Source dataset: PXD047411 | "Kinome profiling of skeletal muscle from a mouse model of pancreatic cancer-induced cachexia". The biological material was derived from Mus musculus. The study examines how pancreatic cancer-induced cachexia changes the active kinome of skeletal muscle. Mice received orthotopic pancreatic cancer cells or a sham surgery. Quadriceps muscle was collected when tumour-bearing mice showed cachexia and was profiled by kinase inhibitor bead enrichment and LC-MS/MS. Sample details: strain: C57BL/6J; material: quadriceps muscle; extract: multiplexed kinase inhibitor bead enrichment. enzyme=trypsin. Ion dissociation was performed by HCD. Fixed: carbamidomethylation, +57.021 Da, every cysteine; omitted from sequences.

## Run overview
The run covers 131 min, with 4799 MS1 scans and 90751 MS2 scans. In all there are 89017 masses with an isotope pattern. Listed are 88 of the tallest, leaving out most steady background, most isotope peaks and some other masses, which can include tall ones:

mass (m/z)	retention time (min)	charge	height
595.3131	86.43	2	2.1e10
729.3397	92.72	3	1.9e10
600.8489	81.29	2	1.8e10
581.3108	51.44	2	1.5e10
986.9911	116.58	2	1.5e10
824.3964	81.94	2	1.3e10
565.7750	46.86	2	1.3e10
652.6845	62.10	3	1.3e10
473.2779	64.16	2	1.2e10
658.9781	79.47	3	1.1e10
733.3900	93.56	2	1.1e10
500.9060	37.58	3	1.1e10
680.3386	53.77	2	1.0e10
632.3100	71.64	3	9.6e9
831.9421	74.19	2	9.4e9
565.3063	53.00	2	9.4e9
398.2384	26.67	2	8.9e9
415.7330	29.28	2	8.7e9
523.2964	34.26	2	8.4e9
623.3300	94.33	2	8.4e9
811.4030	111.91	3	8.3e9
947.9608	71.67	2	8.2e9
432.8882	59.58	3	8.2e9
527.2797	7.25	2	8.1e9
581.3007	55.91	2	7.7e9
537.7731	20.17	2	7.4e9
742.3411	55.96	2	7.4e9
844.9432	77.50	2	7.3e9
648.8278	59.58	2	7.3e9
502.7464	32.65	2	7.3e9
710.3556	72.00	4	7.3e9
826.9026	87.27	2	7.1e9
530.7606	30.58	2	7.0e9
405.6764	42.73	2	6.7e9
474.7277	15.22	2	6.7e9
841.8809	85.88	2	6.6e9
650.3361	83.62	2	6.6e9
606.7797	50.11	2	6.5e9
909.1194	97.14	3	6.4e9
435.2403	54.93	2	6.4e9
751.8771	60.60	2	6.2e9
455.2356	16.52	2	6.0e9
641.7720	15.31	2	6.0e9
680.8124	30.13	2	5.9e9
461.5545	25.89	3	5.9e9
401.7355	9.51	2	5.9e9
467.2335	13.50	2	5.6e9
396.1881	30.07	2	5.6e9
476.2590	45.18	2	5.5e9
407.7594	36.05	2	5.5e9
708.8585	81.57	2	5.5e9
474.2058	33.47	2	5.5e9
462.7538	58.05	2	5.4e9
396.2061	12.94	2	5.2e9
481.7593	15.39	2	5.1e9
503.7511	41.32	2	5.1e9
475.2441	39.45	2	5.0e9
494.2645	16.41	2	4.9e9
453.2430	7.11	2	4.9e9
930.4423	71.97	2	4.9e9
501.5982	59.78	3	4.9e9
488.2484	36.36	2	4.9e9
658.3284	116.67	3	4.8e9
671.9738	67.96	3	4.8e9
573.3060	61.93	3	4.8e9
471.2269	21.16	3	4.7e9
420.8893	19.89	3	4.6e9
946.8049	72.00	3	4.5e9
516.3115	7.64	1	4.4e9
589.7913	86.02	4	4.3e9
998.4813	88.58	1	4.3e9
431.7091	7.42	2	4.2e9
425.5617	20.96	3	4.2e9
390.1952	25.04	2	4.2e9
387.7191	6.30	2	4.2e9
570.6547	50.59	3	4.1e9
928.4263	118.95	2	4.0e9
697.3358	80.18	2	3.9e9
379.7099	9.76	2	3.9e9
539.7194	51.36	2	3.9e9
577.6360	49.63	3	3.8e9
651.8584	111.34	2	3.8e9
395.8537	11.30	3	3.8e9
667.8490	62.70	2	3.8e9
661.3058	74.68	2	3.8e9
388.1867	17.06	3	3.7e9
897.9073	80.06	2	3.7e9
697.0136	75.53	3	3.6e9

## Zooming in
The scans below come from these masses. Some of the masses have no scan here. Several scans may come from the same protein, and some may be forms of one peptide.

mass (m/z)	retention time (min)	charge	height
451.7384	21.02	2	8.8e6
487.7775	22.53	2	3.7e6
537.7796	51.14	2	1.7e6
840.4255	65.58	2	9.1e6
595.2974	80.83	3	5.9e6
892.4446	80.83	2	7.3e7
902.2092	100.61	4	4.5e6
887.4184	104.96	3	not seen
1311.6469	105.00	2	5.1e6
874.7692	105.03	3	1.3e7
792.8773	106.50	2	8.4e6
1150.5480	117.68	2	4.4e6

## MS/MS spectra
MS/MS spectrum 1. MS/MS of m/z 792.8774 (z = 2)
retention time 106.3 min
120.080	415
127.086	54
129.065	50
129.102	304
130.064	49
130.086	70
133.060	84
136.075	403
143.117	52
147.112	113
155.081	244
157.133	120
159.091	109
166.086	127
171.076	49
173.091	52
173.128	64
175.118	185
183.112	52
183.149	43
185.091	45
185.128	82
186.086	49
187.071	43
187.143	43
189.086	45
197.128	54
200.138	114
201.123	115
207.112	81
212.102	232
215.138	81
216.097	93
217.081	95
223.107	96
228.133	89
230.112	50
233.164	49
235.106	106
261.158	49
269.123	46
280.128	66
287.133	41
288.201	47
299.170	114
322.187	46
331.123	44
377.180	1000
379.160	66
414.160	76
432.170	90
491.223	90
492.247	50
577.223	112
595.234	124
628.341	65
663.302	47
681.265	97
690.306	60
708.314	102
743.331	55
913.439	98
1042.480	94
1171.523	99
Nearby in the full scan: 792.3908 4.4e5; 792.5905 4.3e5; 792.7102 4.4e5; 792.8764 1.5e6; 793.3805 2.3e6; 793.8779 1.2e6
Candidate: TDSGAYILTATNPGGF [high]
From: Titin (Ttn, A2ASS6)
Annotation: 166.09 y1, 223.11 y2, 280.13 y3, 377.18 y4, 491.22 y5, 663.30 y7, 217.08 b2, 432.17 b5, 595.23 b6, 708.31 b7, 414.16 b5-H2O, 577.22 b6-H2O, 690.31 b7-H2O, 189.09 a2, 127.09 PG-CO internal, 129.07 GA internal, 155.08 PG internal, 173.09 TA internal, 187.14 LT-CO internal, 197.13 LT-H2O internal, 207.11 AY-CO internal, 212.10 NP internal, 215.14 LT internal, 216.10 TN internal, 235.11 AY internal, 269.12 NPG internal, 287.13 ATN internal, 331.12 DSGA internal, 379.16 SGAY internal, 120.08 immonium F, 136.08 immonium Y

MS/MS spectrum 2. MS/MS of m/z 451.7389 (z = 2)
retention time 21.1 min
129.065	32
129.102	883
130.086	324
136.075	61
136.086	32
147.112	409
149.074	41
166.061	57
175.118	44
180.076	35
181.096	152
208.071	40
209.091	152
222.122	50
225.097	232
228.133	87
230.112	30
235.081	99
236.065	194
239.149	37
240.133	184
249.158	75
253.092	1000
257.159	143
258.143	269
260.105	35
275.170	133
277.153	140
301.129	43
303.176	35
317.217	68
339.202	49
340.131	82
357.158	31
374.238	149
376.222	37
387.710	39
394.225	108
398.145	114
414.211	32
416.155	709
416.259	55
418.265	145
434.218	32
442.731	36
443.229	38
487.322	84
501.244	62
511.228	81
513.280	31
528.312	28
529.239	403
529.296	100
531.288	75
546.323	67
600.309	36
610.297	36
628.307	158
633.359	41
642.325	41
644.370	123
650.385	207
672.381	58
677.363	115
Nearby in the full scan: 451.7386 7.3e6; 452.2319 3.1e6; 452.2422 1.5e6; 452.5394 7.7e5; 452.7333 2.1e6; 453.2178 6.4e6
Candidate: DHYIVQK [high]
From: Titin (Ttn, A2ASS6)
Annotation: 147.11 y1, 275.17 y2, 374.24 y3, 487.32 y4, 650.39 y5, 394.23 y6^2+, 253.09 b2, 416.16 b3, 529.24 b4, 628.31 b5, 129.10 y1-H2O, 130.09 y1-NH3, 257.16 y2-H2O, 258.14 y2-NH3, 633.36 y5-NH3, 235.08 b2-H2O, 398.15 b3-H2O, 511.23 b4-H2O, 610.30 b5-H2O, 225.10 a2, 501.24 a4, 600.31 a5, 442.73 parent-H2O^2+, 443.23 parent-NH3^2+, 228.13 VQ internal, 249.16 YI-CO internal, 277.15 YI internal, 301.13 HY internal, 376.22 YIV internal, 414.21 HYI internal, 513.28 HYIV internal, 136.08 immonium Y

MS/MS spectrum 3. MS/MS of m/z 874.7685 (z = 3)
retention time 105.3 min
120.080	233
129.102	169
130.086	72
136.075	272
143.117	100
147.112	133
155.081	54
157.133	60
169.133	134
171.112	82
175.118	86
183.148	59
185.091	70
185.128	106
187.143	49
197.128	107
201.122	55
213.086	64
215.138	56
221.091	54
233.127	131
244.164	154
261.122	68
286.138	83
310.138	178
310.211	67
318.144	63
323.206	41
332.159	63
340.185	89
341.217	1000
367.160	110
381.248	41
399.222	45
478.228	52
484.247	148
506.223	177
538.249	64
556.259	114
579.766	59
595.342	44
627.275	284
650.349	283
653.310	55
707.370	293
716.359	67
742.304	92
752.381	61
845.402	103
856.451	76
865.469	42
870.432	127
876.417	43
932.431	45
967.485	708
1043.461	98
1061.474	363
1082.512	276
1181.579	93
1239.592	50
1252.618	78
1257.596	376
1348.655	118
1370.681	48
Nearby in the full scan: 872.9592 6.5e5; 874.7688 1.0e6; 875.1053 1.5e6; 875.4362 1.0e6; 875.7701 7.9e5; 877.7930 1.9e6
Candidate: YGVGEPLESEPVLAVDPYGPPDPPK [high]
From: Titin (Ttn, A2ASS6)
Annotation: 147.11 y1, 244.16 y2, 341.22 y3, 171.11 y3^2+, 650.35 y6, 707.37 y7, 870.43 y8, 967.49 y9, 484.25 y9^2+, 1082.51 y10, 1181.58 y11, 1252.62 y12, 221.09 b2, 506.22 b5, 716.36 b7, 845.40 b8, 932.43 b9, 1061.47 b10, 1257.60 b12, 1370.68 b13, 129.10 y1-H2O, 130.09 y1-NH3, 323.21 y3-H2O, 1043.46 b10-H2O, 1239.59 b12-H2O, 478.23 a5, 155.08 GP internal, 157.13 LA-CO internal, 169.13 PV-CO internal, 185.09 DP-CO internal, 185.13 LA internal, 197.13 PV internal, 213.09 DP internal, 233.13 PY-CO internal, 261.12 PY internal, 286.14 VGE internal, 310.14 PPD internal, 310.21 PVL internal, 318.14 PYG internal, 340.19 EPL internal, 367.16 GPPD internal, 381.25 PVLA internal, 399.22 LAVD internal, 556.26 PLESE internal, 595.34 PVLAVD internal, 627.28 PYGPPD internal, 653.31 PLESEP internal, 136.08 immonium Y

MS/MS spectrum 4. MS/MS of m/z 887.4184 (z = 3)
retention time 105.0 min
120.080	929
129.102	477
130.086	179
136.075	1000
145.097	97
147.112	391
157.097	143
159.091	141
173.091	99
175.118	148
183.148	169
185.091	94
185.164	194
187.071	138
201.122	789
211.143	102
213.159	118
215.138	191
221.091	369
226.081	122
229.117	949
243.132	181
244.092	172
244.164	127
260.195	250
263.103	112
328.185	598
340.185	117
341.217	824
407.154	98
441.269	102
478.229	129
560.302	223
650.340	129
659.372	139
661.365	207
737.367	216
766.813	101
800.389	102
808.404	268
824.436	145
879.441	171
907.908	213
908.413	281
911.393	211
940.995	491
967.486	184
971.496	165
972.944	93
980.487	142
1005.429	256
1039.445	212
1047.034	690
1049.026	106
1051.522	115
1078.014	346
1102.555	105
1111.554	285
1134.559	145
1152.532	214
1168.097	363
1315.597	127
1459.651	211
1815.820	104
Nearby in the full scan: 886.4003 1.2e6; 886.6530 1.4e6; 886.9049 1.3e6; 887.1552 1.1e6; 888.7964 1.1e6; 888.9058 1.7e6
Candidate: YGVGEPLESEPVLAVDPYGPPDPPK plus a calcium ion in place of two protons (+37.947 Da), site not determined [low]
From: Titin (Ttn, A2ASS6), if the peptide is right
Annotation: 147.11 y1, 244.16 y2, 341.22 y3, 650.34 y6, 967.49 y9, 800.39 y15^2+, 972.94 y18^2+, 1078.01 y20^2+, 221.09 b2, 129.10 y1-H2O, 130.09 y1-NH3, 340.19 EPL internal, 136.08 immonium Y

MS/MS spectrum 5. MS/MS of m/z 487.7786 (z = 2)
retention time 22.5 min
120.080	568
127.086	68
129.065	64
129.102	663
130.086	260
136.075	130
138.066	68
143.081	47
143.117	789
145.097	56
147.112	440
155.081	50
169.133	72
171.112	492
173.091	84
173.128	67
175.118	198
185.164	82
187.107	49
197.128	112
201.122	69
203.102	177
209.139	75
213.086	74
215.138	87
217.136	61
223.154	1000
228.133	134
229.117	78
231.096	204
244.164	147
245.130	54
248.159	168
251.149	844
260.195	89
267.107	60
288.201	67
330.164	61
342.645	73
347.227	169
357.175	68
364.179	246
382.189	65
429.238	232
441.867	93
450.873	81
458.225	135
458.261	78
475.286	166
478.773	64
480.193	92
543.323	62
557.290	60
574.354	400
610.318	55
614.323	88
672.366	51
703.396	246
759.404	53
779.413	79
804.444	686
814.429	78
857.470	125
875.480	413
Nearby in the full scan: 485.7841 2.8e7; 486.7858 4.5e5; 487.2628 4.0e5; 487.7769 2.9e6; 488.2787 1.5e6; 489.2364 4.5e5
Candidate: VATEVQVTK [high]
From: Titin (Ttn, A2ASS6)
Annotation: 147.11 y1, 248.16 y2, 347.23 y3, 475.29 y4, 574.35 y5, 703.40 y6, 804.44 y7, 875.48 y8, 171.11 b2, 129.10 y1-H2O, 130.09 y1-NH3, 458.26 y4-NH3, 857.47 y8-H2O, 429.24 y8-H2O^2+, 610.32 b6-H2O, 143.12 a2, 244.16 a3, 478.77 parent-H2O^2+, 145.10 AT-CO internal, 155.08 AT-H2O internal, 173.09 AT internal, 173.13 VT-CO internal, 201.12 VT internal, 203.10 TE-CO internal, 213.09 TE-H2O internal, 228.13 VQ internal, 229.12 EV internal, 231.10 TE internal, 330.16 TEV internal, 357.18 EVQ internal, 458.23 TEVQ internal

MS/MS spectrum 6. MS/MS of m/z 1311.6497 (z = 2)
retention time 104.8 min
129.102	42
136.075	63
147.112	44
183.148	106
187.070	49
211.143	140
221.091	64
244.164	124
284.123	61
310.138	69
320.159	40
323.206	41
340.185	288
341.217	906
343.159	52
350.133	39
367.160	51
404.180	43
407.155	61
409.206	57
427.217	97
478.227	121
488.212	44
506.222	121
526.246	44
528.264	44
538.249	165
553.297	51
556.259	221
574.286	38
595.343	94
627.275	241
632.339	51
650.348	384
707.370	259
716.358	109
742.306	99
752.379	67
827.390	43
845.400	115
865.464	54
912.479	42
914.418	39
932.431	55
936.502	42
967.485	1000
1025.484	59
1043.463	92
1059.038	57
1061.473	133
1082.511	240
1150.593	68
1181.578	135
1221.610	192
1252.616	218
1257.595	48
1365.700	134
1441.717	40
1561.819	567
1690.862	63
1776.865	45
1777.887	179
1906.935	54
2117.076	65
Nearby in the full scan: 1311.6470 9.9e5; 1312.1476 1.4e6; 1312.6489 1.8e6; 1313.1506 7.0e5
The same neutral mass as scan 3, in a different charge state and at about the same time. Recurring here: that scan's y2, y3, y6, y7, y9, y10, y11 and y12.
Candidate: YGVGEPLESEPVLAVDPYGPPDPPK [high]
From: Titin (Ttn, A2ASS6)
Annotation: 147.11 y1, 244.16 y2, 341.22 y3, 553.30 y5, 650.35 y6, 707.37 y7, 967.49 y9, 1082.51 y10, 1181.58 y11, 1252.62 y12, 1365.70 y13, 1561.82 y15, 1690.86 y16, 1777.89 y17, 1906.94 y18, 2117.08 y20, 1059.04 y20^2+, 221.09 b2, 320.16 b3, 506.22 b5, 716.36 b7, 845.40 b8, 932.43 b9, 1061.47 b10, 1257.60 b12, 1441.72 b14, 129.10 y1-H2O, 323.21 y3-H2O, 632.34 y6-H2O, 1221.61 y24-NH3^2+, 488.21 b5-H2O, 827.39 b8-H2O, 914.42 b9-H2O, 1043.46 b10-H2O, 478.23 a5, 183.15 PL-CO internal, 187.07 GE internal, 211.14 PL internal, 284.12 GEP internal, 310.14 PPD internal, 340.19 EPL internal, 343.16 GVGE internal, 367.16 GPPD internal, 427.22 PLES internal, 556.26 PLESE internal, 595.34 PVLAVD internal, 627.28 PYGPPD internal, 136.08 immonium Y

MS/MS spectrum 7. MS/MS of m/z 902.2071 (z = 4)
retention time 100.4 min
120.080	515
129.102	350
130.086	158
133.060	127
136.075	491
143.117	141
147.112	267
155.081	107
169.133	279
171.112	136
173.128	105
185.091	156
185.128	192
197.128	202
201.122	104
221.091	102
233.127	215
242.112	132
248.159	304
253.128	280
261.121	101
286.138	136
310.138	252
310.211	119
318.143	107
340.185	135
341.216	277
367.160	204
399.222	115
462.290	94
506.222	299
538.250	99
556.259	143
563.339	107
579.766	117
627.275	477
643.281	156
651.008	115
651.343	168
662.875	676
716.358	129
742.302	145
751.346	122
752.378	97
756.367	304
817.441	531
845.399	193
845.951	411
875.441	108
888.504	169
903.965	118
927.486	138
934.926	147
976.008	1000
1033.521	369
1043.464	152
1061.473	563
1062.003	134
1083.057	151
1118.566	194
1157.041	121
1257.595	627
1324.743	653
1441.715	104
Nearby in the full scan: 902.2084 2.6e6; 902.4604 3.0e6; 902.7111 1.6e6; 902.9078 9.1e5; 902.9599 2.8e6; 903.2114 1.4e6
Compared with scan 6, the neutral mass is about 983.51 Da heavier. Shared peaks include scan 6's b2, b5, b7, b8, b10, b12, b14 and y1. Moved by the same mass: scan 6's y3 to 1324.74 (y12 here).
Candidate: YGVGEPLESEPVLAVDPYGPPDPPKNPEVTTITK [high]
From: Titin (Ttn, A2ASS6)
Annotation: 147.11 y1, 248.16 y2, 462.29 y4, 563.34 y5, 888.50 y8, 1324.74 y12, 662.88 y12^2+, 817.44 y15^2+, 845.95 y16^2+, 927.49 y17^2+, 976.01 y18^2+, 651.01 y18^3+, 1033.52 y19^2+, 1083.06 y20^2+, 1118.57 y21^2+, 221.09 b2, 506.22 b5, 716.36 b7, 845.40 b8, 1061.47 b10, 1257.60 b12, 1441.72 b14, 129.10 y1-H2O, 130.09 y1-NH3, 1043.46 b10-H2O, 143.12 AV-CO internal, 155.08 GP internal, 169.13 PV-CO internal, 171.11 AV internal, 173.13 VT-CO internal, 185.13 LA internal, 197.13 PV internal, 201.12 VT internal, 233.13 PY-CO internal, 261.12 PY internal, 286.14 VGE internal, 310.14 PPD internal, 310.21 PVL internal, 318.14 PYG internal, 340.19 EPL internal, 367.16 GPPD internal, 399.22 LAVD internal, 556.26 PLESE internal, 627.28 PYGPPD internal, 136.08 immonium Y, 651.34 y18^3+ isotope

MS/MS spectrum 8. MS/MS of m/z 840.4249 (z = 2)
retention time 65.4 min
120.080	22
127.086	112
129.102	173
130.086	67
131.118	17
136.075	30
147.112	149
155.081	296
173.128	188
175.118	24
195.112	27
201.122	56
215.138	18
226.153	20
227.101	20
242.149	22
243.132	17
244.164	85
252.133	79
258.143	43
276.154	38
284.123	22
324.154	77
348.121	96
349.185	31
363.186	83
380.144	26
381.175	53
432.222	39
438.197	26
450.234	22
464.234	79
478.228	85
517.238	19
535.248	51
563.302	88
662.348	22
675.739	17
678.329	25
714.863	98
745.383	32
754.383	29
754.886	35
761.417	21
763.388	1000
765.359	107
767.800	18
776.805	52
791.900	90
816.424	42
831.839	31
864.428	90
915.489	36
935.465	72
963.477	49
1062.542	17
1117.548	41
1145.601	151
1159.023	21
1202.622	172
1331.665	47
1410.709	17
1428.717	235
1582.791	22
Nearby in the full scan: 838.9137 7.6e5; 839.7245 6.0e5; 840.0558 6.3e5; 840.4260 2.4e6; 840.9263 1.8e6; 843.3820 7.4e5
Candidate: PGPPEGPLAVSDVTSEK [high]
From: Titin (Ttn, A2ASS6)
Annotation: 147.11 y1, 276.15 y2, 363.19 y3, 464.23 y4, 563.30 y5, 678.33 y6, 765.36 y7, 864.43 y8, 935.47 y9, 1145.60 y11, 1202.62 y12, 1331.67 y13, 1428.72 y14, 714.86 y14^2+, 763.39 y15^2+, 1582.79 y16, 791.90 y16^2+, 155.08 b2, 252.13 b3, 349.19 b4, 478.23 b5, 535.25 b6, 745.38 b8, 816.42 b9, 915.49 b10, 1117.55 b12, 129.10 y1-H2O, 130.09 y1-NH3, 258.14 y2-H2O, 1410.71 y14-H2O, 754.38 y15-H2O^2+, 517.24 b6-H2O, 127.09 a2, 450.23 a5, 173.13 VT-CO internal, 195.11 PP internal, 201.12 VT internal, 227.10 PE internal, 284.12 PEG internal, 324.15 PPE internal, 381.18 GPPE internal, 754.89 y15-H2O^2+ isotope

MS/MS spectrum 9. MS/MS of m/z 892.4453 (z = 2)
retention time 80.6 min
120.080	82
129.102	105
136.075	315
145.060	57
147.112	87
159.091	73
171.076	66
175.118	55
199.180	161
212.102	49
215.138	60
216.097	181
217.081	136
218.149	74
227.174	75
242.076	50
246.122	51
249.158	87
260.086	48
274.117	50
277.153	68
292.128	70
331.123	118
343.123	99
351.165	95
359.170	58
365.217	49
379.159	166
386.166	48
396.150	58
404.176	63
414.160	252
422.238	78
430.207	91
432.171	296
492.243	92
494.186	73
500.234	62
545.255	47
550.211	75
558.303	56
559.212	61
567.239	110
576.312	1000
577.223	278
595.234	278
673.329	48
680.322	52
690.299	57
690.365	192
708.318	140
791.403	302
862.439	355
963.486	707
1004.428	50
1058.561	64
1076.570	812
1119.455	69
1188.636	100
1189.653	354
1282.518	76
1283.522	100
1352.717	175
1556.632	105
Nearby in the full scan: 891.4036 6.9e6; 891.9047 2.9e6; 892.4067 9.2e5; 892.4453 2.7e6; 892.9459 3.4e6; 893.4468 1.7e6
Relative to scan 1, the neutral mass is about 199.14 Da heavier. Shared peaks include scan 1's b2, b5, b6 and b7. Moved by the same mass: scan 1's y1 to 365.22 (y3 here), y2 to 422.24 (y4 here), y4 to 576.31 (y6 here), y7 to 862.44 (y9 here).
Candidate: TDSGAYILTATNPGGFAK [high]
From: Titin (Ttn, A2ASS6)
Annotation: 147.11 y1, 218.15 y2, 365.22 y3, 422.24 y4, 576.31 y6, 791.40 y8, 862.44 y9, 963.49 y10, 1076.57 y11, 1189.65 y12, 1352.72 y13, 217.08 b2, 432.17 b5, 595.23 b6, 708.32 b7, 129.10 y1-H2O, 673.33 y7-NH3, 1058.56 y11-H2O, 343.12 b4-H2O, 414.16 b5-H2O, 577.22 b6-H2O, 404.18 a5, 567.24 a6, 680.32 a7, 145.06 SG internal, 199.18 IL-CO internal, 212.10 NP internal, 215.14 LT internal, 216.10 TN internal, 227.17 IL internal, 242.08 DSG-H2O internal, 249.16 YI-CO internal, 260.09 DSG internal, 277.15 YI internal, 292.13 GAY internal, 331.12 DSGA internal, 359.17 PGGF internal, 379.16 SGAY internal, 430.21 PGGFA internal, 120.08 immonium F, 136.08 immonium Y

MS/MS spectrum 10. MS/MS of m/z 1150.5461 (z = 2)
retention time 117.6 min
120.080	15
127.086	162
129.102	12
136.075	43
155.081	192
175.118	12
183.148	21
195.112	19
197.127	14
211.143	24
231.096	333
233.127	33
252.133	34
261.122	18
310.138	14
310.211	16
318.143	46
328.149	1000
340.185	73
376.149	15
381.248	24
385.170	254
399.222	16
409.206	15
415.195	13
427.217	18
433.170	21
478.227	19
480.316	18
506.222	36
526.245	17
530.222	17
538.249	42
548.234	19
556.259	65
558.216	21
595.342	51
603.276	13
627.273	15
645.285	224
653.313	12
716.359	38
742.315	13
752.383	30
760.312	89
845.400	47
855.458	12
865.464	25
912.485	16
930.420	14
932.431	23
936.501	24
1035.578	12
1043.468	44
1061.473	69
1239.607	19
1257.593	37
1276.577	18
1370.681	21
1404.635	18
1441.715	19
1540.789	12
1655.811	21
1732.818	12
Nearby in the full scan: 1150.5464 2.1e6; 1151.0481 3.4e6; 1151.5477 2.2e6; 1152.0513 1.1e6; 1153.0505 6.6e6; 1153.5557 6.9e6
Against scan 3, this peptide measures about 322.21 Da lighter. Shared peaks include scan 3's b5, b7, b8, b9, b10, b12 and b13. Shifted by that mass: scan 3's y6 to 328.15 (y3 here), y7 to 385.17 (y4 here), y8 to 548.23 (y5 here), y9 to 645.29 (y6 here), y10 to 760.31 (y7 here).
Candidate: YGVGEPLESEPVLAVDPYGPPD [high]
From: Titin (Ttn, A2ASS6)
Annotation: 231.10 y2, 328.15 y3, 385.17 y4, 548.23 y5, 645.29 y6, 760.31 y7, 930.42 y9, 506.22 b5, 603.28 b6, 716.36 b7, 845.40 b8, 932.43 b9, 1061.47 b10, 1257.59 b12, 1370.68 b13, 1441.72 b14, 1540.79 b15, 1655.81 b16, 310.14 y3-H2O, 530.22 y5-H2O, 627.27 y6-H2O, 1043.47 b10-H2O, 478.23 a5, 127.09 GP-CO internal, 155.08 GP internal, 183.15 PL-CO internal, 195.11 PP internal, 197.13 PV internal, 211.14 PL internal, 233.13 PY-CO internal, 252.13 GPP internal, 261.12 PY internal, 310.21 PVL internal, 318.14 PYG internal, 340.19 EPL internal, 376.15 DPY internal, 381.25 PVLA internal, 399.22 LAVD internal, 415.20 PYGP internal, 427.22 PLES internal, 433.17 DPYG internal, 480.32 PVLAV internal, 556.26 PLESE internal, 595.34 PVLAVD internal, 653.31 PLESEP internal, 136.08 immonium Y

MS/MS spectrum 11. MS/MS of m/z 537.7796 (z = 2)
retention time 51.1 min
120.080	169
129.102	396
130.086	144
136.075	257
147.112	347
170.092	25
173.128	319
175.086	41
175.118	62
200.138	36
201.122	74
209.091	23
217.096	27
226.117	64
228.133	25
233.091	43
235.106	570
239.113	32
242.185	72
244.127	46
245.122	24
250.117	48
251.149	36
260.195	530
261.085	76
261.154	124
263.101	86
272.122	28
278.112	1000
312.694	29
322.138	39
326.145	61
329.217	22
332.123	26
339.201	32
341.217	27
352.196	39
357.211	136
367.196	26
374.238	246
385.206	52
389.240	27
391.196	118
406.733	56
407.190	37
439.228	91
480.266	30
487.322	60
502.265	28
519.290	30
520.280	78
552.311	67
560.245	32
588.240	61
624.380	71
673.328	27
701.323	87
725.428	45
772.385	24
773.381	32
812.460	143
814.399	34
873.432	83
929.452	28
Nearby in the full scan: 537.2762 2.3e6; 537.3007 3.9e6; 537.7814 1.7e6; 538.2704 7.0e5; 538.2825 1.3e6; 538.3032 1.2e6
Candidate: DFSTHLINK [high]
From: Titin (Ttn, A2ASS6)
Annotation: 147.11 y1, 261.15 y2, 374.24 y3, 487.32 y4, 624.38 y5, 312.69 y5^2+, 725.43 y6, 812.46 y7, 406.73 y7^2+, 480.27 y8^2+, 263.10 b2, 588.24 b5, 701.32 b6, 814.40 b7, 129.10 y1-H2O, 130.09 y1-NH3, 244.13 y2-NH3, 357.21 y3-NH3, 332.12 b3-H2O, 235.11 a2, 322.14 a3, 560.25 a5, 673.33 a6, 326.15 STH internal, 341.22 LIN internal, 352.20 THL internal, 439.23 STHL internal, 120.08 immonium F

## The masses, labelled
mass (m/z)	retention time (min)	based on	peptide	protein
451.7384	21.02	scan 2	DHYIVQK	Ttn
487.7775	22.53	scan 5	VATEVQVTK	Ttn
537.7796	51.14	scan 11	DFSTHLINK	Ttn
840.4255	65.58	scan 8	PGPPEGPLAVSDVTSEK	Ttn
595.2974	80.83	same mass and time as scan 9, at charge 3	TDSGAYILTATNPGGFAK	Ttn
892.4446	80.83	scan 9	TDSGAYILTATNPGGFAK	Ttn
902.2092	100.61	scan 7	YGVGEPLESEPVLAVDPYGPPDPPKNPEVTTITK	Ttn
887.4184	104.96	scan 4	YGVGEPLESEPVLAVDPYGPPDPPK with a calcium ion in place of two protons (+37.947 Da) (unlocalised) (only a guess)	Ttn, if the peptide is right
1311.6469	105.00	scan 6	YGVGEPLESEPVLAVDPYGPPDPPK	Ttn
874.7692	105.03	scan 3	YGVGEPLESEPVLAVDPYGPPDPPK	Ttn
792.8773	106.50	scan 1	TDSGAYILTATNPGGF	Ttn
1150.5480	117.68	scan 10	YGVGEPLESEPVLAVDPYGPPD	Ttn

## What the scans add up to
- Scans 1, 2, 3, 5, 6, 7, 8, 9, 10 and 11: 9 peptides of Titin (Ttn, A2ASS6). These scans cover residues 23303-23311, 23316-23333, 23344-23360, 23377-23383, 23394-23402 and 23424-23457 of its 35213 residues. Scan 4 may belong here too.